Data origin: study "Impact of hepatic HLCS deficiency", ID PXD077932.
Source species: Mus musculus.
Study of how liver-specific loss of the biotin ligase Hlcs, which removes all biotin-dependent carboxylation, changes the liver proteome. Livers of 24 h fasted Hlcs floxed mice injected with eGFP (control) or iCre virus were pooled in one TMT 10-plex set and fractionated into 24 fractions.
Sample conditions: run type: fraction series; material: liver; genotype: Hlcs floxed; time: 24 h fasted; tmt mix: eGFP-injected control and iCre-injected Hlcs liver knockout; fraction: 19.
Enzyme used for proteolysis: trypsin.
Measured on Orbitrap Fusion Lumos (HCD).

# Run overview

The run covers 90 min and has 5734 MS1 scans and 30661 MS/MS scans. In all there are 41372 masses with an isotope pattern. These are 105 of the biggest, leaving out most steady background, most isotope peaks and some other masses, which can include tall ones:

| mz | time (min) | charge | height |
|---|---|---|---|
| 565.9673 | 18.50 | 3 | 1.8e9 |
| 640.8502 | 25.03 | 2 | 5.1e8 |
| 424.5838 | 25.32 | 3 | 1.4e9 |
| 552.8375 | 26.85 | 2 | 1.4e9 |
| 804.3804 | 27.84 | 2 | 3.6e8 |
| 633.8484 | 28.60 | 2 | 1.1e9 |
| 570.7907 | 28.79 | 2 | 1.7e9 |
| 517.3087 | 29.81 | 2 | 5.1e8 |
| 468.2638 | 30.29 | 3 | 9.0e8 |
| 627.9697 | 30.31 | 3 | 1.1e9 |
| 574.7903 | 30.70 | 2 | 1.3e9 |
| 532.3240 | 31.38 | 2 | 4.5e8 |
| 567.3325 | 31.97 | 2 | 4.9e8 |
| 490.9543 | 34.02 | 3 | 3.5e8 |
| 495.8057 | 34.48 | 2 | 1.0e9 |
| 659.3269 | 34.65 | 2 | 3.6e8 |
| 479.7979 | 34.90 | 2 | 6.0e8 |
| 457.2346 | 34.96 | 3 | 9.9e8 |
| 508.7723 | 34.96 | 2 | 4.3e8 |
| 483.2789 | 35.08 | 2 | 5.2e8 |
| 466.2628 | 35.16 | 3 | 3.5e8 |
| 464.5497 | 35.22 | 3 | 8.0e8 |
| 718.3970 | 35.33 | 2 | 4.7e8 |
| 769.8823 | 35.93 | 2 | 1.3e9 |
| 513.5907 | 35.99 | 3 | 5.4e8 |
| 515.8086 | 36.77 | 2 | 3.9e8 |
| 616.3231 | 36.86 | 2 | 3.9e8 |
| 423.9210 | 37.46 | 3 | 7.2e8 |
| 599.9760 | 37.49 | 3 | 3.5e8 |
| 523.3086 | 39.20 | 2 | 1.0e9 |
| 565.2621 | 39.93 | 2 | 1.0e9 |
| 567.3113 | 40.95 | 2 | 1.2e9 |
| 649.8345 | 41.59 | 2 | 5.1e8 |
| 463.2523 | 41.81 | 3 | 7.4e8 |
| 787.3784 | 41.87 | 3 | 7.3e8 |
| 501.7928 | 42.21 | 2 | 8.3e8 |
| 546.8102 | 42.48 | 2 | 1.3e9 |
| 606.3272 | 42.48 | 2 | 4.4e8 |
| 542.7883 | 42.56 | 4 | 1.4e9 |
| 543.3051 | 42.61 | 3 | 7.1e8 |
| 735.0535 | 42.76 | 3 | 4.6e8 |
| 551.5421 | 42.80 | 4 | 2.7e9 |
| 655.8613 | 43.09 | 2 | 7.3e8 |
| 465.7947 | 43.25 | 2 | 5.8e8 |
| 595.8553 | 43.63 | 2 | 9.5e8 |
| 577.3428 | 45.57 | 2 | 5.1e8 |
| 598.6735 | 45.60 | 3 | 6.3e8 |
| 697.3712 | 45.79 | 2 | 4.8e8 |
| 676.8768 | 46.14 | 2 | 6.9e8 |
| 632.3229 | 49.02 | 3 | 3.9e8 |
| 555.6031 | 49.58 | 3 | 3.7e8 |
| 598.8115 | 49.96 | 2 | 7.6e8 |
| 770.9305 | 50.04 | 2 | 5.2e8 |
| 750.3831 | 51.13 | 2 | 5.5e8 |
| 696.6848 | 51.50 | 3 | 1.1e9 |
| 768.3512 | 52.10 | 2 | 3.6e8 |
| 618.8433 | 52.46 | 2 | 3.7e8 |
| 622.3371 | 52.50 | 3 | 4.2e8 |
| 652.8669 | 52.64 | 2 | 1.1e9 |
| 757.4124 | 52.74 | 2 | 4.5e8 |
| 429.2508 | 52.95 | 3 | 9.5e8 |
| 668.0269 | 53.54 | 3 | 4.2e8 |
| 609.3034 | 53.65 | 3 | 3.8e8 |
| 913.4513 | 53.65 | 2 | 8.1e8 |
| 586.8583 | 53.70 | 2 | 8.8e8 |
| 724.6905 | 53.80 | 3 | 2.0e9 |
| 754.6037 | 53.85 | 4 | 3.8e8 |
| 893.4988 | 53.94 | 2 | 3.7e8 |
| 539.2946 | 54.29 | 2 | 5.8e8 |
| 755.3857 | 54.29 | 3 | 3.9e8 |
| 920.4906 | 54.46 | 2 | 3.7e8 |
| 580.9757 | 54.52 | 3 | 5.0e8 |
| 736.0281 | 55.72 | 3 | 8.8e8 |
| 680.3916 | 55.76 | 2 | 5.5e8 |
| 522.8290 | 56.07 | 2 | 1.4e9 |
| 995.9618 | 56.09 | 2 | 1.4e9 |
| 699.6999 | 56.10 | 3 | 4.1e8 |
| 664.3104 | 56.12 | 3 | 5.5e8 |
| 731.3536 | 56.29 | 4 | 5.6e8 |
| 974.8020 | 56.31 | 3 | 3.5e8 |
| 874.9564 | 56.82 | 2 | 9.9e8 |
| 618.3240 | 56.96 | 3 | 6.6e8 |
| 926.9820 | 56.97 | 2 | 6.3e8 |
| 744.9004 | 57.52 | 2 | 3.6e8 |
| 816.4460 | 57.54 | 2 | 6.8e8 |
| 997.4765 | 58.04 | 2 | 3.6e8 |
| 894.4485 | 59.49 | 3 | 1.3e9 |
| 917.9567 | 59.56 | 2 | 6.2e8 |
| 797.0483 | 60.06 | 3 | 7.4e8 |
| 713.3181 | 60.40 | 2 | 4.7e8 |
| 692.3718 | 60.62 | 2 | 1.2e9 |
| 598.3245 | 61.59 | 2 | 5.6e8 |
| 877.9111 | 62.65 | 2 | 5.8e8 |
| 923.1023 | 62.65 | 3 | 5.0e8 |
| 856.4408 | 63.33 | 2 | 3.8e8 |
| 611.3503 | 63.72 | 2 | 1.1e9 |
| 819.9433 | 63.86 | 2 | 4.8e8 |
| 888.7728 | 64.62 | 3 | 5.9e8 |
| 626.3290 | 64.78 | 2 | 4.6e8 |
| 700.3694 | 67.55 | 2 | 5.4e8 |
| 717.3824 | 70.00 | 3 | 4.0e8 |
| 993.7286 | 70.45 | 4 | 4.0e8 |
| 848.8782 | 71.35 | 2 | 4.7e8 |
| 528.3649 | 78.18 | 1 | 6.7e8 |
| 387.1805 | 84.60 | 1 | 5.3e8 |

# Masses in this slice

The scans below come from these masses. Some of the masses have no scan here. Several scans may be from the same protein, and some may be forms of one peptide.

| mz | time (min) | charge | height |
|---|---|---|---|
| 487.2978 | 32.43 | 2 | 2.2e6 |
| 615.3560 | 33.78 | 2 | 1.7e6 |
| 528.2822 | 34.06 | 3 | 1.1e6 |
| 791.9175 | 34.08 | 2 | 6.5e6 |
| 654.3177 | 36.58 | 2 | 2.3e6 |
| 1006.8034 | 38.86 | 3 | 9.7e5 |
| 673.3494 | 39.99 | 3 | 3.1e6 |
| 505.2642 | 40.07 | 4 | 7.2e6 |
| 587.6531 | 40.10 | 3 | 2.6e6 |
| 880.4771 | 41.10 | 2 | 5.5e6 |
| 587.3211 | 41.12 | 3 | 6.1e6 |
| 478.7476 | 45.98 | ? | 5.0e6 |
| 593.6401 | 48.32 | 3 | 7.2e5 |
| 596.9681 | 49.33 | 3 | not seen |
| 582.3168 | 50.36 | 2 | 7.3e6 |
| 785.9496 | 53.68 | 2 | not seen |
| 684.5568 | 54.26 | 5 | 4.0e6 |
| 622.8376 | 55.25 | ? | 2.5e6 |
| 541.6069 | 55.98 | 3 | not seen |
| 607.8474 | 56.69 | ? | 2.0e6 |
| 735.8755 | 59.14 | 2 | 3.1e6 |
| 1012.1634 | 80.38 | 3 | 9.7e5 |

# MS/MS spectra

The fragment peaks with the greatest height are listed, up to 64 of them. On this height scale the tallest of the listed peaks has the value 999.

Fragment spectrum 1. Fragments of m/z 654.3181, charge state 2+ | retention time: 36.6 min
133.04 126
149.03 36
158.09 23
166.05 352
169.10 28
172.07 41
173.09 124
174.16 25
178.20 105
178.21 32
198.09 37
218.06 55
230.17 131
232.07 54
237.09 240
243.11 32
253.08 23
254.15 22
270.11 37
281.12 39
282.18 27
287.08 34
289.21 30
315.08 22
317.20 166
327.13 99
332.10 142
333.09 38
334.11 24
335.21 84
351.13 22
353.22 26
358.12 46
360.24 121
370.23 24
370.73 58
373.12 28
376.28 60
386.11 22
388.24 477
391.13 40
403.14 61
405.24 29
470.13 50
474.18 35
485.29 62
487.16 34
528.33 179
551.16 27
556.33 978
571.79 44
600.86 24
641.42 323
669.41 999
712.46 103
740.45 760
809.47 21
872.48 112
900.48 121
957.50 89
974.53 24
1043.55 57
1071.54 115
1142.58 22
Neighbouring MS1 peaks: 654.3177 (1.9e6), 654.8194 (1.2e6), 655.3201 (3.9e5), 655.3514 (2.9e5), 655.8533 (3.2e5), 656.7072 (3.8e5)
Assignments: {"immonium C(cam)": 133.04, "y1": 166.05, "int(AP)": 169.10, "int(GN)": 172.07, "y2-CH4SO": 173.09, "int(C[+57.0215]G)": 218.06, "intact tag": 230.17, "int(AC[+57.0215])": 232.07, "y2": 237.09, "int(GNA)": 243.11, "int(PAL)": 282.18, "a1": 289.21, "b1": 317.20, "int(C[+57.0215]GN)": 332.10, "y3-NH3": 334.11, "y3": 351.13, "int(APAL)": 353.22, "a2": 360.24, "b2-H2O": 370.23, "b2": 388.24, "y4-NH3": 391.13, "int(AC[+57.0215]GN)": 403.14, "b3": 485.29, "a4": 528.33, "y5-NH3": 551.16, "b4": 556.33, "a5": 641.42, "b5": 669.41, "a6": 712.46, "b6": 740.45, "a7": 872.48, "b7": 900.48, "b8": 957.50, "a9": 1043.55, "b9": 1071.54, "b10": 1142.58}
Interpretation: [+229.1629]-SAPALAC[+57.0215]GNAM[+15.9949] (99%)
Protein: 4-trimethylaminobutyraldehyde dehydrogenase (Aldh9a1, Q9JLJ2)

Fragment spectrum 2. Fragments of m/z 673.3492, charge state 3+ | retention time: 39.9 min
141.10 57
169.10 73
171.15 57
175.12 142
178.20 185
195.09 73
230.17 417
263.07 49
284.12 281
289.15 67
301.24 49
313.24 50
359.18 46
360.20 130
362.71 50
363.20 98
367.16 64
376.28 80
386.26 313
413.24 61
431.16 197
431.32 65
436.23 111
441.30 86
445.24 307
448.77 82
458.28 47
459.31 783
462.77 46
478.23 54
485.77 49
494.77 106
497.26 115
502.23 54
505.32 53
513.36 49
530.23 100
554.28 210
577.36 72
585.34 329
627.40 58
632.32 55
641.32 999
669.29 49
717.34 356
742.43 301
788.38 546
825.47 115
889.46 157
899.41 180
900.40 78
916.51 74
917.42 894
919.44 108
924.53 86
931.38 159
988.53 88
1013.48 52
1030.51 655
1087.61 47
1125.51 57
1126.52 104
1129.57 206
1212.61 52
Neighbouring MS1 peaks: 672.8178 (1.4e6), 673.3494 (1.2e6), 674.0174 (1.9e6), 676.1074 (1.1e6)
Assignments: {"int(PA-CO)": 141.10, "int(PA)": 169.10, "y1": 175.12, "int(GH)": 195.09, "intact tag": 230.17, "int(DM[+15.9949])": 263.07, "int(PAD)": 284.12, "y6 2+": 359.18, "y3": 360.20, "b5-H2O 2+": 362.71, "int(VIEA)": 413.24, "int(PADM[+15.9949])": 431.16, "a2": 431.32, "b6-H2O 2+": 436.23, "b2-H2O": 441.30, "b6 2+": 445.24, "b2": 459.31, "b7-H2O 2+": 485.77, "b7 2+": 494.77, "y4": 497.26, "int(PADM[+15.9949]V)": 530.23, "y5": 554.28, "b4": 627.40, "y6": 717.34, "b5": 742.43, "y7": 788.38, "b6-CH4SO": 825.47, "b6": 889.46, "y8-H2O": 899.41, "y8-NH3": 900.40, "y8": 917.42, "b7-CH4SO": 924.53, "b7": 988.53, "y9-NH3": 1013.48, "y9": 1030.51, "y10": 1129.57, "y11-CH4SO": 1212.61}
Interpretation: TK[+229.1629]PADM[+15.9949]VIEAYGHGQR (99%)
Protein: Pyridoxal phosphate homeostasis protein (Plpbp, Q9Z2Y8)

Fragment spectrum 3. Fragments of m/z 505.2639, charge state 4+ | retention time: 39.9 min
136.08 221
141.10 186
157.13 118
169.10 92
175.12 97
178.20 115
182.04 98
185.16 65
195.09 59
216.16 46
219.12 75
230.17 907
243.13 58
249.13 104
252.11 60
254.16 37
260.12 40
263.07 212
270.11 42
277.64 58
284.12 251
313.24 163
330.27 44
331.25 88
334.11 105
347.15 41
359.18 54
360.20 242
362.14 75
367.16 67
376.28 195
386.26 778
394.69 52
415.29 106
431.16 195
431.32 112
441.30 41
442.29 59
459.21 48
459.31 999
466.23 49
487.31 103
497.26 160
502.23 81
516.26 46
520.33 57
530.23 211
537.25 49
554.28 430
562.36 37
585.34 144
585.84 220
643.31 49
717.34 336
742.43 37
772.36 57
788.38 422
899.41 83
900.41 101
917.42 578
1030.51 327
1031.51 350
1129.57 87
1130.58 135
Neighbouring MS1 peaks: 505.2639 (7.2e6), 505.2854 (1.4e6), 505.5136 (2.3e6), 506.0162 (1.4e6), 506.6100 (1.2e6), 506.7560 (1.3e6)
The same neutral mass as scan 2, at another charge and at about the same time. The peaks in common include scan 2's y4, y5, y6, y6 2+, y7, y8, y9 and y10.
Assignments: {"immonium Y": 136.08, "int(PA-CO)": 141.10, "int(PA)": 169.10, "y1": 175.12, "int(GH)": 195.09, "intact tag": 230.17, "int(IE)": 243.13, "y4 2+": 249.13, "int(GHG)": 252.11, "int(DM[+15.9949])": 263.07, "y5 2+": 277.64, "int(PAD)": 284.12, "int(ADM[+15.9949])": 334.11, "y6 2+": 359.18, "y3": 360.20, "int(DM[+15.9949]V)": 362.14, "y7 2+": 394.69, "int(PADM[+15.9949])": 431.16, "a2": 431.32, "b2-H2O": 441.30, "b2-NH3": 442.29, "y8 2+": 459.21, "b2": 459.31, "y4": 497.26, "int(PADM[+15.9949]V)": 530.23, "y5-NH3": 537.25, "y5": 554.28, "int(PADM[+15.9949]VI)": 643.31, "y6": 717.34, "b5": 742.43, "y7": 788.38, "y8-H2O": 899.41, "y8": 917.42, "y9": 1030.51, "y9 isotope": 1031.51, "y10": 1129.57}
Interpretation: TK[+229.1629]PADM[+15.9949]VIEAYGHGQR (99%)
Protein: Pyridoxal phosphate homeostasis protein (Plpbp, Q9Z2Y8)

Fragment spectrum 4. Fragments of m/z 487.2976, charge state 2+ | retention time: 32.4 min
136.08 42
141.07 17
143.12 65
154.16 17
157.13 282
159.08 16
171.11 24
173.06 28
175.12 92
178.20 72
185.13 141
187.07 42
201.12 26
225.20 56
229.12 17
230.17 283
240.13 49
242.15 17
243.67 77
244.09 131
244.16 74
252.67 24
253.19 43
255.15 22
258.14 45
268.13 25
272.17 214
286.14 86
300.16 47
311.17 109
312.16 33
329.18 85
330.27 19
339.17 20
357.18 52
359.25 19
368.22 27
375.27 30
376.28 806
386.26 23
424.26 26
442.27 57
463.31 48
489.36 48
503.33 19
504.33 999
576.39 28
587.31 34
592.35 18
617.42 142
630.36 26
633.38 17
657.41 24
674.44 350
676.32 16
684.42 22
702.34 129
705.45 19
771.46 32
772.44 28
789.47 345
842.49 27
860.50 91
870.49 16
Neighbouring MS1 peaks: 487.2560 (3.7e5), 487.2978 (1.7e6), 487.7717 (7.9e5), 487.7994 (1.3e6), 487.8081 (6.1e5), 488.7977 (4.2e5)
Assignments: {"int(GL-CO)": 143.12, "a2": 157.13, "int(AD-CO)": 159.08, "int(GL)": 171.11, "int(DG)": 173.06, "b2": 185.13, "int(AD)": 187.07, "intact tag": 230.17, "int(LQ)": 242.15, "int(ADG)": 244.09, "int(DGL)": 286.14, "b3": 300.16, "a4": 329.18, "b4-H2O": 339.17, "b4": 357.18, "y1-NH3": 359.25, "y1": 376.28, "y2": 504.33, "y3": 617.42, "y4-NH3": 657.41, "y4": 674.44, "y5-H2O": 771.46, "y5-NH3": 772.44, "y5": 789.47, "y6-H2O": 842.49, "y6": 860.50}
Interpretation: LADGLQK[+229.1629] (99%)
Protein: Junction plakoglobin (Jup, Q02257)

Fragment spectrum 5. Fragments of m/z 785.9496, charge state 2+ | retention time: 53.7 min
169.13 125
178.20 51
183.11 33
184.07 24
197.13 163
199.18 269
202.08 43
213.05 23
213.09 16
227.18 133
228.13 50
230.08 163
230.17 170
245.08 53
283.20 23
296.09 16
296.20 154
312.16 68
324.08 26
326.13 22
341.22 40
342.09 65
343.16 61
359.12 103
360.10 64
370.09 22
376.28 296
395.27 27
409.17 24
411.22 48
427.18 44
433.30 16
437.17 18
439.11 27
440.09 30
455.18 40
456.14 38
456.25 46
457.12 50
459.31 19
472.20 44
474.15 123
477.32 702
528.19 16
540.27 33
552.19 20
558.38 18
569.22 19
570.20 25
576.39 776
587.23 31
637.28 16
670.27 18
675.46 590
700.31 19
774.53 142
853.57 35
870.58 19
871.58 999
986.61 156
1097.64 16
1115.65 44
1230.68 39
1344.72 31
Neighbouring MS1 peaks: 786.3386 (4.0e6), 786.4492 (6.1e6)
Assignments: {"int(PV-CO)": 169.13, "int(PV)": 197.13, "a2": 199.18, "int(ND-CO)": 202.08, "int(DP)": 213.09, "b2": 227.18, "int(LN)": 228.13, "int(ND)": 230.08, "intact tag": 230.17, "int(DE)": 245.08, "int(PVV)": 296.20, "int(DPV)": 312.16, "b3": 341.22, "int(DED-H2O)": 342.09, "int(LND)": 343.16, "int(NDE)": 359.12, "int(DED)": 360.10, "y1": 376.28, "int(PVVV)": 395.27, "int(DPVV)": 411.22, "b4": 456.25, "y2-H2O": 459.31, "int(LNDE)": 472.20, "int(NDED)": 474.15, "y2": 477.32, "y3-H2O": 558.38, "y3": 576.39, "y4": 675.46, "b6": 700.31, "y5": 774.53, "y6-H2O": 853.57, "y6": 871.58, "y7": 986.61, "y8-H2O": 1097.64, "y8": 1115.65, "y9": 1230.68, "y10": 1344.72}
Interpretation: LLNDEDPVVVTK[+229.1629] (99%)
Protein: Junction plakoglobin (Jup, Q02257)

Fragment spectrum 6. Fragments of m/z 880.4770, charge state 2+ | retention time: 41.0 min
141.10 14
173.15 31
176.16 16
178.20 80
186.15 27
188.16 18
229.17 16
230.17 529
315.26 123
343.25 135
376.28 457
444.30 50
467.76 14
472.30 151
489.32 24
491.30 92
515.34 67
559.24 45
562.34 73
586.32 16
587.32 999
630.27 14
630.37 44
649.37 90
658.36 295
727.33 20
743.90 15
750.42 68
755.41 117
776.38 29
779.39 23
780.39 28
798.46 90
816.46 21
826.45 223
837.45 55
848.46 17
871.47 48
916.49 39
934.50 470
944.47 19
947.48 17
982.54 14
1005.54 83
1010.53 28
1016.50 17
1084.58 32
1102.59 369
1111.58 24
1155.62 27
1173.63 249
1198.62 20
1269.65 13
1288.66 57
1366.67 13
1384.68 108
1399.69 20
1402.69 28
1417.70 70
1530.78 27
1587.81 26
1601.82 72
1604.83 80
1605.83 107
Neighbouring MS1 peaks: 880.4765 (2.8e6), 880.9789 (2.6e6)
Assignments: {"intact tag": 230.17, "a1": 315.26, "b1": 343.25, "y1": 376.28, "a2": 444.30, "y7 2+": 467.76, "b2": 472.30, "y2": 491.30, "int(PSTSAD)": 559.24, "y3": 562.34, "b3": 587.32, "a4": 630.37, "y4": 649.37, "b4": 658.36, "y5": 750.42, "b5": 755.41, "a6": 798.46, "b6": 826.45, "y6": 837.45, "precursor-H2O 2+": 871.47, "y7-H2O": 916.49, "y7": 934.50, "a8": 982.54, "y8": 1005.54, "b8": 1010.53, "y9-H2O": 1084.58, "y9": 1102.59, "b9": 1111.58, "y10-H2O": 1155.62, "y10": 1173.63, "b10": 1198.62, "b11": 1269.65, "y11": 1288.66, "b12-H2O": 1366.67, "b12": 1384.68, "y12-H2O": 1399.69, "y12": 1417.70}
Interpretation: [+229.1629]-IEDAPAPSTSADK[+229.1629] (99%)
Protein: Nuclear autoantigenic sperm protein (Nasp, Q99MD9)

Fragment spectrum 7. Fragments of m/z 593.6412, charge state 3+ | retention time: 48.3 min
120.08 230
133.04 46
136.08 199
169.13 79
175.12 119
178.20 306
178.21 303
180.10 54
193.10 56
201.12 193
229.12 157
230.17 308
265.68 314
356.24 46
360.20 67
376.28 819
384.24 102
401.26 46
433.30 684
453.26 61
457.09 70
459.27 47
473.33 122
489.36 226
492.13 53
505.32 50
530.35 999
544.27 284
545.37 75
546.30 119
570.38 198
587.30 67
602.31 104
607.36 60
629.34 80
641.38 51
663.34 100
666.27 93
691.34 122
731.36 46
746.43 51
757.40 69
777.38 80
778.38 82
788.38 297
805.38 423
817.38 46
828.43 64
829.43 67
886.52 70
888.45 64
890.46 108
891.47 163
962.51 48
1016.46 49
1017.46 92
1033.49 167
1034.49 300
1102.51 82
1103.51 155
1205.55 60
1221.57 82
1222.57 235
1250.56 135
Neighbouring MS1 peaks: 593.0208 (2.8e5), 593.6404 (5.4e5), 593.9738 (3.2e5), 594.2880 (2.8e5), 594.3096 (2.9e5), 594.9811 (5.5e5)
Assignments: {"immonium F": 120.08, "immonium C(cam)": 133.04, "int(ID-CO)": 201.12, "int(ID)": 229.12, "intact tag": 230.17, "y3 2+": 265.68, "a3": 356.24, "y1": 376.28, "b3": 384.24, "y2": 433.30, "y3": 530.35, "b4": 544.27, "y4-H2O": 641.38, "a5": 663.34, "b5": 691.34, "y5": 746.43, "a6": 777.38, "b6": 805.38, "b8-NH3": 1016.46, "b8": 1033.49, "b9-H2O": 1102.51}
Interpretation: RNIC[+57.0215]FNIDSEPGK[+229.1629] (99%)
Protein: Inter-alpha-trypsin inhibitor heavy chain H2 (Itih2, Q61703)

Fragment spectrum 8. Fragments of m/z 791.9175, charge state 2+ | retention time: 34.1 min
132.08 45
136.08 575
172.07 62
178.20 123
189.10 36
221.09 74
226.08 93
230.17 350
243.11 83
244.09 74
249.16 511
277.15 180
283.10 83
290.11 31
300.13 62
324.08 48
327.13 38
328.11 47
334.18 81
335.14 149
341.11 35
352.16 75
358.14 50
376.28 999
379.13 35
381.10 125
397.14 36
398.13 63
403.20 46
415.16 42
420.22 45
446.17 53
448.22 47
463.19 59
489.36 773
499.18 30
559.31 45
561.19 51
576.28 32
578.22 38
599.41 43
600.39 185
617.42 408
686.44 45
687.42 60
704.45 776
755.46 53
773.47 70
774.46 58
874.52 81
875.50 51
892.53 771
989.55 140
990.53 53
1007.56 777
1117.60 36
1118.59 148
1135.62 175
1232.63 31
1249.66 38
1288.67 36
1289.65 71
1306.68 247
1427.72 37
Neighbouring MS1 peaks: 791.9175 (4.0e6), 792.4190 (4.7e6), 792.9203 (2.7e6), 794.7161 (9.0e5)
Assignments: {"immonium Y": 136.08, "int(GN)": 172.07, "int(YG)": 221.09, "intact tag": 230.17, "int(NQ)": 243.11, "int(QD)": 244.09, "a2": 249.16, "b2": 277.15, "int(GNQ)": 300.13, "b3": 334.18, "int(YGN)": 335.14, "int(NQD)": 358.14, "y1": 376.28, "int(GNQD)": 415.16, "a4": 420.22, "b4": 448.22, "int(YGNQ)": 463.19, "y2": 489.36, "y8-H2O 2+": 559.31, "b5": 576.28, "y3-H2O": 599.41, "y3-NH3": 600.39, "y3": 617.42, "y4-H2O": 686.44, "y4-NH3": 687.42, "y4": 704.45, "y5-H2O": 773.47, "y5-NH3": 774.46, "y6-H2O": 874.52, "y6-NH3": 875.50, "y6": 892.53, "y7-H2O": 989.55, "y7-NH3": 990.53, "y7": 1007.56, "y8-H2O": 1117.60, "y8-NH3": 1118.59, "y8": 1135.62, "y9-NH3": 1232.63, "y9": 1249.66, "y10-H2O": 1288.67, "y10-NH3": 1289.65, "y10": 1306.68}
Interpretation: IYGNQDTSSQLK[+229.1629] (99%)
Protein: Inter-alpha-trypsin inhibitor heavy chain H2 (Itih2, Q61703)

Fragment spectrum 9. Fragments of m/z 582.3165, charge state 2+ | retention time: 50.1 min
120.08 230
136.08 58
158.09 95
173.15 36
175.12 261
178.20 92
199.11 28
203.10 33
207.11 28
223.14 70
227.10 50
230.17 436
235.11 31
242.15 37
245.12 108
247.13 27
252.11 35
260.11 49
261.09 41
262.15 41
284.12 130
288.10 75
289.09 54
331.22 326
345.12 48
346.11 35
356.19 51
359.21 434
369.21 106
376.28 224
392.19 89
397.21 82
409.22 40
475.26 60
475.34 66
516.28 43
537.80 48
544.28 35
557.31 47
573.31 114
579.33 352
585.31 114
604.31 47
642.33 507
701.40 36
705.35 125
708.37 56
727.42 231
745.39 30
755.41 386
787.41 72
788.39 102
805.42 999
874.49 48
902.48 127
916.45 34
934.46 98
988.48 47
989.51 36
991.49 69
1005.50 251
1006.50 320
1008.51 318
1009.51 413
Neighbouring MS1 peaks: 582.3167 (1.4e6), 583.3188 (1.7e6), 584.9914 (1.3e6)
Assignments: {"immonium F": 120.08, "y1-NH3": 158.09, "y1": 175.12, "int(PE-CO)": 199.11, "int(FS-CO)": 207.11, "int(PE)": 227.10, "intact tag": 230.17, "int(FS)": 235.11, "y2-NH3": 245.12, "y2": 262.15, "int(PEG)": 284.12, "a1": 331.22, "b1": 359.21, "y3-NH3": 392.19, "int(PEGI)": 397.21, "y3": 409.22, "int(PEGIF)": 544.28, "a3": 557.31, "precursor-H2O 2+": 573.31, "y5": 579.33, "b3": 585.31, "b4": 642.33, "y6": 708.37, "a5": 727.42, "b5": 755.41, "y7-H2O": 787.41, "y7-NH3": 788.39, "y7": 805.42, "a6": 874.49, "b6": 902.48, "b7": 989.51}
Interpretation: [+229.1629]-EPEGIFSR (99%)
Protein: Large ribosomal subunit protein bL20m (Mrpl20, Q9CQL4)

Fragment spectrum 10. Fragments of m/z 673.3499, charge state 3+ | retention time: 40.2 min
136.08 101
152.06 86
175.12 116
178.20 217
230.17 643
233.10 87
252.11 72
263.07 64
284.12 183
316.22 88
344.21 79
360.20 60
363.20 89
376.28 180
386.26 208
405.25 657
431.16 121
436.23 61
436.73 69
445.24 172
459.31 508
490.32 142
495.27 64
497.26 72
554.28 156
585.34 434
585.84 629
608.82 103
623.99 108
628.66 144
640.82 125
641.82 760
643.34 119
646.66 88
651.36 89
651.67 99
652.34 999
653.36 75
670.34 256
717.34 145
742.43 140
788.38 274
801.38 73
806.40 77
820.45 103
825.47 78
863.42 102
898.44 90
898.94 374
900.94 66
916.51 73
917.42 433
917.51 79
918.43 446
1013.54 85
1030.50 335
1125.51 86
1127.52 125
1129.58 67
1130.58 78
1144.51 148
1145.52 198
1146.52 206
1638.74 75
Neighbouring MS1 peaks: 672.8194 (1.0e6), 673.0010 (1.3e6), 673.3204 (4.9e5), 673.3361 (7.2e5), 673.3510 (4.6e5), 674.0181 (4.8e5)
The same neutral mass as scan 3, at another charge and at about the same time. Recurring here: that scan's y3, y4, y5, y6, y7, y8, y9 and y10.
Assignments: {"immonium Y": 136.08, "y1": 175.12, "intact tag": 230.17, "int(GHG)": 252.11, "int(PAD)": 284.12, "y3": 360.20, "int(PADM[+15.9949])": 431.16, "b6-H2O 2+": 436.23, "b6 2+": 445.24, "b2": 459.31, "y4": 497.26, "y5": 554.28, "b10 2+": 651.36, "y6": 717.34, "b5": 742.43, "y7": 788.38, "b6-CH4SO": 825.47, "y8": 917.42, "y8 isotope": 918.43, "y9": 1030.50, "y10": 1129.58, "y10 isotope": 1130.58}
Interpretation: TK[+229.1629]PADM[+15.9949]VIEAYGHGQR (99%)
Protein: Pyridoxal phosphate homeostasis protein (Plpbp, Q9Z2Y8)

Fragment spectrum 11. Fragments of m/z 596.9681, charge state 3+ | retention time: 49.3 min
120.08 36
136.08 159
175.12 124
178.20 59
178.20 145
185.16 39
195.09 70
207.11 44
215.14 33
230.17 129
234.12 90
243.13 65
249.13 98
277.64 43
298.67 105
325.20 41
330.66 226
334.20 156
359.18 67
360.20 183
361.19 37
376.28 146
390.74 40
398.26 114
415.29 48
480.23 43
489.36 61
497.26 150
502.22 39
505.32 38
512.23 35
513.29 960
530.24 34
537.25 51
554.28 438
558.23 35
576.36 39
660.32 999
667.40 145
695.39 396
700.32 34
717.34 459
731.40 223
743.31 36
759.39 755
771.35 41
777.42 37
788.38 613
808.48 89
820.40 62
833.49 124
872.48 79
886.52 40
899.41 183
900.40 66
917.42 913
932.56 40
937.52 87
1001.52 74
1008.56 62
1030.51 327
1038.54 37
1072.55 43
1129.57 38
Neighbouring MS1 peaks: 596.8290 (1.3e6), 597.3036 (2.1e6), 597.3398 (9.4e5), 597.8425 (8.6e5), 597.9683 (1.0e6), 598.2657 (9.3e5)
Relative to scan 2, this peptide measures about 229.14 Da lighter. Shared peaks include scan 2's y4, y5, y6, y6 2+, y7, y8, y9 and y10. Shifted by that mass: that scan's b4 to 398.26 (b2 here), b5 to 513.29 (b3 here), b6 to 660.32 (b4 here), b7 to 759.39 (b5 here).
Assignments: {"immonium Y": 136.08, "y1": 175.12, "int(GH)": 195.09, "int(IE-CO)": 215.14, "intact tag": 230.17, "int(IE)": 243.13, "y4 2+": 249.13, "y5 2+": 277.64, "y6 2+": 359.18, "y3": 360.20, "b2": 398.26, "y4-NH3": 480.23, "y4": 497.26, "b3": 513.29, "y5-NH3": 537.25, "y5": 554.28, "b4": 660.32, "b5-CH4SO": 695.39, "y6-NH3": 700.32, "y6": 717.34, "a5": 731.40, "b5": 759.39, "y7-NH3": 771.35, "y7": 788.38, "b6-CH4SO": 808.48, "b6": 872.48, "y8-H2O": 899.41, "y8-NH3": 900.40, "y8": 917.42, "b7-CH4SO": 937.52, "b7": 1001.52, "b8-CH4SO": 1008.56, "y9": 1030.51, "b8": 1072.55, "y10": 1129.57}
Interpretation: [+229.1629]-PADM[+15.9949]VIEAYGHGQR (99%)
Protein: Pyridoxal phosphate homeostasis protein (Plpbp, Q9Z2Y8)

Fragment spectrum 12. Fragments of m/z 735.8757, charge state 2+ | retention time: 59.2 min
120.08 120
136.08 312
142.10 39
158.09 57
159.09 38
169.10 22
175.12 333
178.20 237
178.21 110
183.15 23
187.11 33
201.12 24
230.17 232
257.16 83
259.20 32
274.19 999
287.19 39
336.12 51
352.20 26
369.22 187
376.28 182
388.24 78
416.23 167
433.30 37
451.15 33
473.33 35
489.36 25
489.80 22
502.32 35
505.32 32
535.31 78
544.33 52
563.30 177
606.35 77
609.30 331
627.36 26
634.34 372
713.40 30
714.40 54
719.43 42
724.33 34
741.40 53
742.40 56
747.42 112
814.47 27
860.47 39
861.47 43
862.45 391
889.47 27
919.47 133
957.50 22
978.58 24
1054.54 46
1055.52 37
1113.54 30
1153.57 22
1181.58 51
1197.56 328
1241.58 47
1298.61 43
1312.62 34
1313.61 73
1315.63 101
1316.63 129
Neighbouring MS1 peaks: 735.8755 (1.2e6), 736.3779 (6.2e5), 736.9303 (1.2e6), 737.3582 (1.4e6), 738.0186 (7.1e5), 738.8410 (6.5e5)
Assignments: {"immonium F": 120.08, "immonium Y": 136.08, "y1-NH3": 158.09, "y1": 175.12, "intact tag": 230.17, "y2-NH3": 257.16, "a1": 259.20, "y2": 274.19, "b1": 287.19, "int(DGY)": 336.12, "a2": 388.24, "b2": 416.23, "int(DGYD)": 451.15, "a3": 535.31, "b3": 563.30, "a4": 606.35, "y5": 609.30, "b4": 634.34, "a5": 719.43, "y6": 724.33, "b5": 747.42, "b6": 862.45, "b7": 919.47, "y9": 1055.52, "b9": 1197.56}
Interpretation: [+229.1629]-GEFAIDGYDVR (99%)
Protein: Src kinase-associated phosphoprotein 2 (Skap2, Q3UND0)

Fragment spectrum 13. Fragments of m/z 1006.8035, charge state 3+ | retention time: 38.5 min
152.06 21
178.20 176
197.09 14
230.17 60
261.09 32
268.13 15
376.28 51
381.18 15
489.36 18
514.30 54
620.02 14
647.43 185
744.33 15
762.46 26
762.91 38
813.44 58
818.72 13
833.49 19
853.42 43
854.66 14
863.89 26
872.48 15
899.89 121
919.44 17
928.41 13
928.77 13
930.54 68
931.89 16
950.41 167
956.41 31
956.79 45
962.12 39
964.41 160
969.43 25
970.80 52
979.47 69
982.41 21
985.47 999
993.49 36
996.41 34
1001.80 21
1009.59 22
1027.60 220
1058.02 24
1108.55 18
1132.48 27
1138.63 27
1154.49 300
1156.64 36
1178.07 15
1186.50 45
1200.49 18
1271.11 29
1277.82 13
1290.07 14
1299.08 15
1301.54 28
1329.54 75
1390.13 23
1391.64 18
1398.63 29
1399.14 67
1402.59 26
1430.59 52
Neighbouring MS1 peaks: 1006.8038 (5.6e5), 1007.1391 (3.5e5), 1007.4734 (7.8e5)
Assignments: {"b2-CH4SO": 197.09, "intact tag": 230.17, "b2": 261.09, "b3-CH4SO": 268.13, "y1": 376.28, "int(PPAD)": 381.18, "y2": 489.36, "y8 2+": 514.30, "y4": 647.43, "y5": 762.46, "y12 2+": 762.91, "y13 2+": 813.44, "y6": 833.49, "y7": 930.54, "b16 2+": 931.89, "b9-CH4SO": 969.43, "precursor-CH4SO 3+": 985.47, "y16 2+": 993.49, "b17 2+": 996.41, "y8-H2O": 1009.59, "y8": 1027.60, "y17 2+": 1058.02, "y18 2+": 1108.55, "y9-H2O": 1138.63, "y9": 1156.64, "y19-NH3 2+": 1178.07, "b21 2+": 1186.50, "b11-CH4SO": 1200.49, "y21-NH3 2+": 1271.11, "b12-CH4SO": 1329.54, "b13-CH4SO": 1430.59}
Interpretation: [+42.0106]-AM[+15.9949]AEGERTEC[+57.0215]AETPRDEPPADGTLK[+229.1629] (99%)
Protein: Serine/threonine-protein phosphatase 5 (Ppp5c, Q60676)

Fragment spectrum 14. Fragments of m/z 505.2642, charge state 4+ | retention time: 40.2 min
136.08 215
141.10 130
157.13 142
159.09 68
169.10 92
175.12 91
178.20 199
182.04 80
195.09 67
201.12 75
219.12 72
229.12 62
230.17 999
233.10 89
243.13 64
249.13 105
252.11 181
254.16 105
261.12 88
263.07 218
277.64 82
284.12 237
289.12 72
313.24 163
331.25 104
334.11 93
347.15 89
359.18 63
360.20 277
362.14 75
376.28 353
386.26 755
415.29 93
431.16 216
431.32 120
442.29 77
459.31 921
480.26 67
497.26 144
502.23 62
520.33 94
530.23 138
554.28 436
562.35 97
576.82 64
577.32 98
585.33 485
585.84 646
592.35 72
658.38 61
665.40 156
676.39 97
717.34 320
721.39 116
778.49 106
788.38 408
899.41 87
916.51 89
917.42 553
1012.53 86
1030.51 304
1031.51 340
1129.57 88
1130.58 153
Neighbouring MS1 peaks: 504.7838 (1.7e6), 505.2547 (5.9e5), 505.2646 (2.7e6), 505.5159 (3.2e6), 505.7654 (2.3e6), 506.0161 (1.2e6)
Same neutral mass as scan 10, in a different charge state and at about the same time. The peaks in common include scan 10's y3, y4, y5, y6, y7, y8, y9 and y10.
Assignments: {"immonium Y": 136.08, "y1": 175.12, "intact tag": 230.17, "y4 2+": 249.13, "int(GHG)": 252.11, "y5 2+": 277.64, "int(PAD)": 284.12, "int(ADM[+15.9949])": 334.11, "y6 2+": 359.18, "y3": 360.20, "int(DM[+15.9949]V)": 362.14, "int(PADM[+15.9949])": 431.16, "a2": 431.32, "b2-NH3": 442.29, "b2": 459.31, "y4": 497.26, "int(PADM[+15.9949]V)": 530.23, "y5": 554.28, "y6": 717.34, "y7": 788.38, "y8-H2O": 899.41, "y8": 917.42, "y9": 1030.51, "y9 isotope": 1031.51, "y10": 1129.57}
Interpretation: TK[+229.1629]PADM[+15.9949]VIEAYGHGQR (98%)
Protein: Pyridoxal phosphate homeostasis protein (Plpbp, Q9Z2Y8)

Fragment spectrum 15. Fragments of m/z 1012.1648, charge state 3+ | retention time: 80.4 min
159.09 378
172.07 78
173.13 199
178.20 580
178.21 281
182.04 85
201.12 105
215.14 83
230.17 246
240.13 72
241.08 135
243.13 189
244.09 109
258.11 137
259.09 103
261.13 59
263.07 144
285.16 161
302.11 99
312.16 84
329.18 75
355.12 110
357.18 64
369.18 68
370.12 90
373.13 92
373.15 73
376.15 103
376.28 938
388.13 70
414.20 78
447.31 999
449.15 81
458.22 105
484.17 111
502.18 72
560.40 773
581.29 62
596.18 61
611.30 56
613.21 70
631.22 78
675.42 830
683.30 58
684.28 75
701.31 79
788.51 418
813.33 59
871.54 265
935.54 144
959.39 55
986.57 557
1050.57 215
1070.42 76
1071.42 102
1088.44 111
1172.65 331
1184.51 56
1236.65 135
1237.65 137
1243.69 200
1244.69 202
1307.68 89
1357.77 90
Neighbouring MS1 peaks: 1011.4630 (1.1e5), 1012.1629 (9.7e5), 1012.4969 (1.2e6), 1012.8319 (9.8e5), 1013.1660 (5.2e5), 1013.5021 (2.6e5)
Assignments: {"immonium W": 159.09, "int(GN)": 172.07, "a2": 173.13, "b2": 201.12, "int(EI-CO)": 215.14, "intact tag": 230.17, "int(EE-H2O)": 241.08, "int(EI)": 243.13, "int(EN)": 244.09, "int(QE)": 258.11, "int(EE)": 259.09, "int(M[+15.9949]L)": 261.13, "int(DM[+15.9949])": 263.07, "int(IGN)": 285.16, "int(WD)": 302.11, "b3-NH3": 312.16, "b3": 329.18, "int(ENE-H2O)": 355.12, "int(NLE)": 357.18, "int(EEE-H2O)": 370.12, "int(ENE)": 373.13, "int(AWD)": 373.15, "int(DM[+15.9949]L)": 376.15, "y1": 376.28, "int(EEE)": 388.13, "int(EIGN)": 414.20, "y2": 447.31, "int(WDM[+15.9949])": 449.15, "b4": 458.22, "int(ENEE)": 502.18, "y3": 560.40, "y4": 675.42, "b6-H2O": 683.30, "b6-NH3": 684.28, "b6": 701.31, "y5": 788.51, "b7-NH3": 813.33, "y6-CH4SO": 871.54, "y6": 935.54, "b8": 959.39, "y7-CH4SO": 986.57, "y7": 1050.57, "b9-H2O": 1070.42, "b9-NH3": 1071.42, "b9": 1088.44, "y8-CH4SO": 1172.65, "y8": 1236.65, "y8 isotope": 1237.65, "y9-CH4SO": 1243.69, "y9-CH4SO isotope": 1244.69, "y9": 1307.68}
Interpretation: SLQENEEEEIGNLELAWDM[+15.9949]LDLAK[+229.1629] (99%)
Protein: Nuclear autoantigenic sperm protein (Nasp, Q99MD9)

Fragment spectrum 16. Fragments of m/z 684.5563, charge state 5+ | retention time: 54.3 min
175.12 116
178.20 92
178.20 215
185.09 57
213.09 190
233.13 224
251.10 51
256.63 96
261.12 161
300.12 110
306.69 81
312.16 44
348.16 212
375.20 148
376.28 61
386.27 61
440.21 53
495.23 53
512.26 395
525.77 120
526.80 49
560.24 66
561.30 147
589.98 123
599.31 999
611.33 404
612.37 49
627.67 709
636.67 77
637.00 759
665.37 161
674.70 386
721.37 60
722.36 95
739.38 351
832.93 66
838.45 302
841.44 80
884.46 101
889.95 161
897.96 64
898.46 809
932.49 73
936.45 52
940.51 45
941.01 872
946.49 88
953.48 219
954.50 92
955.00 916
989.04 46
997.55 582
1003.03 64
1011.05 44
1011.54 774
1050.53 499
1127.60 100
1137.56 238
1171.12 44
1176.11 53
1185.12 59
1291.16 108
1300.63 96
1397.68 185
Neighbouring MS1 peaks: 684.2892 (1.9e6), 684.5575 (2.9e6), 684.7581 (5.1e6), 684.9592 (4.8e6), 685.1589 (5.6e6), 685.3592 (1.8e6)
Assignments: {"y1": 175.12, "int(SP)": 185.09, "int(PD)": 213.09, "int(PY-CO)": 233.13, "int(YS)": 251.10, "y4 2+": 256.63, "int(PY)": 261.12, "int(SPD)": 300.12, "b3 2+": 306.69, "int(PDV)": 312.16, "int(PYS)": 348.16, "y3": 375.20, "b1": 386.27, "int(PDVQ)": 440.21, "y4-NH3": 495.23, "y4": 512.26, "y9 2+": 525.77, "b7 2+": 526.80, "int(PYSPD)": 560.24, "b12 3+": 561.30, "b13 3+": 599.31, "y5": 611.33, "b3": 612.37, "b14 3+": 637.00, "b15 3+": 674.70, "y6-H2O": 721.37, "y6-NH3": 722.36, "y6": 739.38, "b12-NH3 2+": 832.93, "y7": 838.45, "b12 2+": 841.44, "b13-NH3 2+": 889.95, "b13 2+": 898.46, "b14-NH3 2+": 946.49, "y8": 953.48, "b14 2+": 955.00, "b15-NH3 2+": 1003.03, "b15 2+": 1011.54, "y9": 1050.53, "y10": 1137.56, "b18-H2O 2+": 1176.11, "b18 2+": 1185.12, "b20 2+": 1291.16, "y11": 1300.63, "y12": 1397.68}
Interpretation: [+229.1629]-RPEIPTEQSREENLIPYSPDVQVHAER (99%)
Protein: ER membrane protein complex subunit 1 (Emc1, Q8C7X2)

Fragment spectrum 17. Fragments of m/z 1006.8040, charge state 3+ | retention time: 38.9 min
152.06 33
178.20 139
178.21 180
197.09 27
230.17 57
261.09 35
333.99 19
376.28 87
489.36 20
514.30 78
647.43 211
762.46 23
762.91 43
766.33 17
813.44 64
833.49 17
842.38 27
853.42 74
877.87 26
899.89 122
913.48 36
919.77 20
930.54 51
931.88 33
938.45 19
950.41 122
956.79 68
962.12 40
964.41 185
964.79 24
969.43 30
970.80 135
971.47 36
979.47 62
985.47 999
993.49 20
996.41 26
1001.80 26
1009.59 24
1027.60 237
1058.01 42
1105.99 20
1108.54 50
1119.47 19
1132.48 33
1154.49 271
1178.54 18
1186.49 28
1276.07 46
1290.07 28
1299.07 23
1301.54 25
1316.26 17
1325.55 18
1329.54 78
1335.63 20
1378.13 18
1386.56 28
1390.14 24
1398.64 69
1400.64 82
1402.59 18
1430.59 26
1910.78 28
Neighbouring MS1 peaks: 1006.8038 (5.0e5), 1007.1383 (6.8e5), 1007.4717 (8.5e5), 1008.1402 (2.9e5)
Same precursor as scan 13 and at about the same time. Recurring here: that scan's y7, y8, y8 2+, y12 2+, y13 2+, y16 2+, y17 2+ and y18 2+.
Assignments: {"b2-CH4SO": 197.09, "intact tag": 230.17, "b2": 261.09, "y1": 376.28, "y2": 489.36, "y8 2+": 514.30, "y4": 647.43, "y5": 762.46, "y12 2+": 762.91, "y13 2+": 813.44, "y6": 833.49, "y15 2+": 913.48, "y7": 930.54, "b16 2+": 931.88, "b9-CH4SO": 969.43, "precursor-CH4SO 3+": 985.47, "y16 2+": 993.49, "b17 2+": 996.41, "y8-H2O": 1009.59, "y8": 1027.60, "y17 2+": 1058.01, "y18 2+": 1108.54, "b21 2+": 1186.49, "b12-CH4SO": 1329.54, "y22-NH3 2+": 1335.63, "b13-CH4SO": 1430.59}
Interpretation: [+42.0106]-AM[+15.9949]AEGERTEC[+57.0215]AETPRDEPPADGTLK[+229.1629] (99%)
Protein: Serine/threonine-protein phosphatase 5 (Ppp5c, Q60676)

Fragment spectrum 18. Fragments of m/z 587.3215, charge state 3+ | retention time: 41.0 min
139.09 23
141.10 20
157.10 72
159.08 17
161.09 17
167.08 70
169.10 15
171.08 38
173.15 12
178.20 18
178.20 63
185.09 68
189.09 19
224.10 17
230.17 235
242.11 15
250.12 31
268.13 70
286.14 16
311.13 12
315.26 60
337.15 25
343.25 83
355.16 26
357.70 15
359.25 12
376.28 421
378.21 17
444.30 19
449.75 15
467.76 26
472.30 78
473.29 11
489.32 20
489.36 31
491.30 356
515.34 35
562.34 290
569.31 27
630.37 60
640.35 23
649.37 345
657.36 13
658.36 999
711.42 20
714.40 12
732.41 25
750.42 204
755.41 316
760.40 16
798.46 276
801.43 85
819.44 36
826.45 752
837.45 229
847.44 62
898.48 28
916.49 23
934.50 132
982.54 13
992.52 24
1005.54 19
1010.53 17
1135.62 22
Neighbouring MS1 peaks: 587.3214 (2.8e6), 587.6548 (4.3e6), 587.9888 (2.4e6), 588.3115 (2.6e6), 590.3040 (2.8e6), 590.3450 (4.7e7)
Same neutral mass as scan 6, at another charge and at about the same time. Shared peaks include scan 6's y2, y3, y4, y5, y6, y7, y7 2+ and y8.
Assignments: {"int(AP-CO)": 141.10, "int(PS-CO)": 157.10, "int(SA)": 159.08, "int(ST-CO)": 161.09, "int(PS-H2O)": 167.08, "int(AP)": 169.10, "int(ST-H2O)": 171.08, "int(PS)": 185.09, "int(ST)": 189.09, "intact tag": 230.17, "int(PST-H2O)": 268.13, "int(PST)": 286.14, "a1": 315.26, "b1": 343.25, "int(DAPA)": 355.16, "y1-NH3": 359.25, "y1": 376.28, "a2": 444.30, "y7 2+": 467.76, "b2": 472.30, "y2-H2O": 473.29, "y2": 491.30, "y3": 562.34, "b3-H2O": 569.31, "a4": 630.37, "b4-H2O": 640.35, "y4": 649.37, "b4": 658.36, "y5-H2O": 732.41, "y5": 750.42, "b5": 755.41, "a6": 798.46, "y6-H2O": 819.44, "b6": 826.45, "y6": 837.45, "y7-H2O": 916.49, "y7": 934.50, "a8": 982.54, "b8-H2O": 992.52, "y8": 1005.54, "b8": 1010.53}
Interpretation: [+229.1629]-IEDAPAPSTSADK[+229.1629] (99%)
Protein: Nuclear autoantigenic sperm protein (Nasp, Q99MD9)

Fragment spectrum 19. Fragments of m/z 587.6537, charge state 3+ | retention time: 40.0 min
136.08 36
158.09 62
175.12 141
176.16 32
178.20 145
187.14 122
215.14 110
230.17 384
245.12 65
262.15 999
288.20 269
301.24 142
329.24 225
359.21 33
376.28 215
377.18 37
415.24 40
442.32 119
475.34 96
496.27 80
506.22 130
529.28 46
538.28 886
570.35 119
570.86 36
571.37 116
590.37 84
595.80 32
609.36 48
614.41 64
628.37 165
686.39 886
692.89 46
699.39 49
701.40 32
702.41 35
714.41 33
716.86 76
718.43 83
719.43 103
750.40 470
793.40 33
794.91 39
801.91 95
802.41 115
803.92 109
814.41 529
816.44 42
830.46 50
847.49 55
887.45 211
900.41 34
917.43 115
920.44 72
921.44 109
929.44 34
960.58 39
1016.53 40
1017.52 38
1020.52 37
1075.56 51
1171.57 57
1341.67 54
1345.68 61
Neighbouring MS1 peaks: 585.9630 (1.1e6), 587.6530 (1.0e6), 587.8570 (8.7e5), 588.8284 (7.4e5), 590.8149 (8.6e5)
Assignments: {"y1-NH3": 158.09, "y1": 175.12, "intact tag": 230.17, "y2-NH3": 245.12, "y2": 262.15, "a1": 301.24, "b1": 329.24, "y3": 377.18, "b2": 442.32, "y4": 506.22, "y7-H2O 2+": 529.28, "y7 2+": 538.28, "int(DPK[+229.1629])": 570.35, "b6 2+": 570.86, "b3": 571.37, "y8 2+": 595.80, "b7 2+": 628.37, "b4": 686.39, "b8 2+": 692.89, "int(EDPK[+229.1629])": 699.39, "y10 2+": 716.86, "b9 2+": 750.40, "int(PK[+229.1629]DED)": 814.41, "y7": 1075.56}
Interpretation: [+229.1629]-VIEDPK[+229.1629]DEDSR (99%)
Protein: tRNA (guanine(37)-N(1))-methyltransferase (Trmt5, Q9D0C4)

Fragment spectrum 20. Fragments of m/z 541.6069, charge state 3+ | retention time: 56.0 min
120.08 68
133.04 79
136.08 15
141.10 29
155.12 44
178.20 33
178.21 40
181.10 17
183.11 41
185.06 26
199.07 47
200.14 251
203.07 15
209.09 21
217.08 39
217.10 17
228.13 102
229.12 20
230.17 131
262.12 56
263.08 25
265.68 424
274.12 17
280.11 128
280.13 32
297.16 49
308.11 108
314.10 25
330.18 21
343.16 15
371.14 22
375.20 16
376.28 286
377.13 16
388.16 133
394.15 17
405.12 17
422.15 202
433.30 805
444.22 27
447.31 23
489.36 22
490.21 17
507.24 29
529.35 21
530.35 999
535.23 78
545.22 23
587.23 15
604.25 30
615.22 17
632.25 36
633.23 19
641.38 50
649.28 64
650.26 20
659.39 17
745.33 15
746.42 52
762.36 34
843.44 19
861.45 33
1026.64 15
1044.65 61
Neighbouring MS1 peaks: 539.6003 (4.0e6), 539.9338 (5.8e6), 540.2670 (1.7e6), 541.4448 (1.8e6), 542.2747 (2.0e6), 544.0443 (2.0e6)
Against scan 7, this peptide measures about 156.10 Da lighter. Shared peaks include scan 7's y1, y2, y3, y3 2+ and y5. Moved by the same mass: scan 7's b3 to 228.13 (b2 here), b4 to 388.16 (b3 here), b5 to 535.23 (b4 here), b6 to 649.28 (b5 here).
Assignments: {"immonium F": 120.08, "immonium C(cam)": 133.04, "int(DS-H2O)": 185.06, "int(SE-H2O)": 199.07, "a2": 200.14, "int(DS)": 203.07, "int(SE)": 217.08, "b2": 228.13, "int(ID)": 229.12, "intact tag": 230.17, "int(FN)": 262.12, "y3 2+": 265.68, "int(IC[+57.0215])": 274.12, "int(C[+57.0215]F-CO)": 280.11, "int(C[+57.0215]F)": 308.11, "int(NID)": 343.16, "b3-NH3": 371.14, "int(FNI)": 375.20, "y1": 376.28, "b3": 388.16, "int(C[+57.0215]FN)": 422.15, "y2": 433.30, "a4": 507.24, "y3": 530.35, "b4": 535.23, "b5-NH3": 632.25, "y4-H2O": 641.38, "b5": 649.28, "y4": 659.39, "b6-NH3": 745.33, "y5": 746.42, "b6": 762.36, "y6-H2O": 843.44, "y6": 861.45}
Interpretation: NIC[+57.0215]FNIDSEPGK[+229.1629] (99%)
Protein: Inter-alpha-trypsin inhibitor heavy chain H2 (Itih2, Q61703)

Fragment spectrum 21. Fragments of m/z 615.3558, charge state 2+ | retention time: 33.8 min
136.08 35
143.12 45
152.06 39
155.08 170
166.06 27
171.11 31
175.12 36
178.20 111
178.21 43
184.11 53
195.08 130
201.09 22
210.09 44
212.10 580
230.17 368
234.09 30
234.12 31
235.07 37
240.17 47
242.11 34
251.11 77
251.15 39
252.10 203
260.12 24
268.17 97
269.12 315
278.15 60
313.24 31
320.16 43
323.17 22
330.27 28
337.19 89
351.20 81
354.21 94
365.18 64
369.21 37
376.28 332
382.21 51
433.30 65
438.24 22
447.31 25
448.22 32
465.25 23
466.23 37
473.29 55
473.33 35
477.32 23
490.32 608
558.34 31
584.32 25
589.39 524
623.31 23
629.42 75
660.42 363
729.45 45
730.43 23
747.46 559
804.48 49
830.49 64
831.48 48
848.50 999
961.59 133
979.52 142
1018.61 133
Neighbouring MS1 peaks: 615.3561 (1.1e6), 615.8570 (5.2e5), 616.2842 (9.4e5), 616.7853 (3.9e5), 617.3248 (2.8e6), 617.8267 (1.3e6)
Assignments: {"int(GI-CO)": 143.12, "int(PG)": 155.08, "int(GI)": 171.11, "a2": 184.11, "b2-NH3": 195.08, "b2": 212.10, "intact tag": 230.17, "int(TSA-H2O)": 242.11, "b3-H2O": 251.11, "b3-NH3": 252.10, "int(TSA)": 260.12, "int(PGI)": 268.17, "b3": 269.12, "a4": 354.21, "b4-NH3": 365.18, "int(PGIT)": 369.21, "y1": 376.28, "b4": 382.21, "b5-H2O": 465.25, "b5-NH3": 466.23, "y2-NH3": 473.29, "y2": 490.32, "y9 2+": 558.34, "y3": 589.39, "b7-H2O": 623.31, "y4": 660.42, "y5-H2O": 729.45, "y5-NH3": 730.43, "y5": 747.46, "y6-H2O": 830.49, "y6-NH3": 831.48, "y6": 848.50, "y7": 961.59, "y8": 1018.61}
Interpretation: NPGITSAVNK[+229.1629] (99%)
Protein: tRNA (guanine(37)-N(1))-methyltransferase (Trmt5, Q9D0C4)

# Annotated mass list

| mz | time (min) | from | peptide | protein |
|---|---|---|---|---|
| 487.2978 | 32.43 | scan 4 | LADGLQK[+229.1629] | Jup |
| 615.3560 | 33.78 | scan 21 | NPGITSAVNK[+229.1629] | Trmt5 |
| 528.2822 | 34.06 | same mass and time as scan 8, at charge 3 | IYGNQDTSSQLK[+229.1629] | Itih2 |
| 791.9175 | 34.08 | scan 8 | IYGNQDTSSQLK[+229.1629] | Itih2 |
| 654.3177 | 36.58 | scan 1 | [+229.1629]-SAPALAC[+57.0215]GNAM[+15.9949] | Aldh9a1 |
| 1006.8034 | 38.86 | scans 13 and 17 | [+42.0106]-AM[+15.9949]AEGERTEC[+57.0215]AETPRDEPPADGTLK[+229.1629] | Ppp5c |
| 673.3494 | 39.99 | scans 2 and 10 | TK[+229.1629]PADM[+15.9949]VIEAYGHGQR | Plpbp |
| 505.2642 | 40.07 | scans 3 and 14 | TK[+229.1629]PADM[+15.9949]VIEAYGHGQR | Plpbp |
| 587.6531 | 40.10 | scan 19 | [+229.1629]-VIEDPK[+229.1629]DEDSR | Trmt5 |
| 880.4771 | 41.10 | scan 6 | [+229.1629]-IEDAPAPSTSADK[+229.1629] | Nasp |
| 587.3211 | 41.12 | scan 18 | [+229.1629]-IEDAPAPSTSADK[+229.1629] | Nasp |
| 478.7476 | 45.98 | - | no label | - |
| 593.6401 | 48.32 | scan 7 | RNIC[+57.0215]FNIDSEPGK[+229.1629] | Itih2 |
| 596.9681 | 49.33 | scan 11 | [+229.1629]-PADM[+15.9949]VIEAYGHGQR | Plpbp |
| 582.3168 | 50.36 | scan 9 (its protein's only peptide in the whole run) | [+229.1629]-EPEGIFSR | Mrpl20 (rests on one peptide) |
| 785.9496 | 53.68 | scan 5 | LLNDEDPVVVTK[+229.1629] | Jup |
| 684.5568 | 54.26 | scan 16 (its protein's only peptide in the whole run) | [+229.1629]-RPEIPTEQSREENLIPYSPDVQVHAER | Emc1 (rests on one peptide) |
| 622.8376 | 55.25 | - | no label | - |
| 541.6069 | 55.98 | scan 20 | NIC[+57.0215]FNIDSEPGK[+229.1629] | Itih2 |
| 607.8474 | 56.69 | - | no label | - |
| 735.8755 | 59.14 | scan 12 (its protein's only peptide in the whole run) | [+229.1629]-GEFAIDGYDVR | Skap2 (rests on one peptide) |
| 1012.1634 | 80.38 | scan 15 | SLQENEEEEIGNLELAWDM[+15.9949]LDLAK[+229.1629] | Nasp |

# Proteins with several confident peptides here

- Scans 2, 3, 10, 11 and 14: 2 peptides of Pyridoxal phosphate homeostasis protein (Plpbp, Q9Z2Y8). These scans cover residues 48-63 of its 274 residues.
- Scans 4 and 5: 2 peptides of Junction plakoglobin (Jup, Q02257). These scans cover residues 150-161 and 266-272 of its 745 residues.
- Scans 6, 15 and 18: 2 peptides of Nuclear autoantigenic sperm protein (Nasp, Q99MD9). These scans cover residues 21-33 and 489-512 of its 773 residues.
- Scans 7, 8 and 20: 3 peptides of Inter-alpha-trypsin inhibitor heavy chain H2 (Itih2, Q61703). These scans cover residues 476-487 and 714-726 of its 946 residues.
- Scans 19 and 21: 2 peptides of tRNA (guanine(37)-N(1))-methyltransferase (Trmt5, Q9D0C4). These scans cover residues 119-129 and 223-232 of its 501 residues.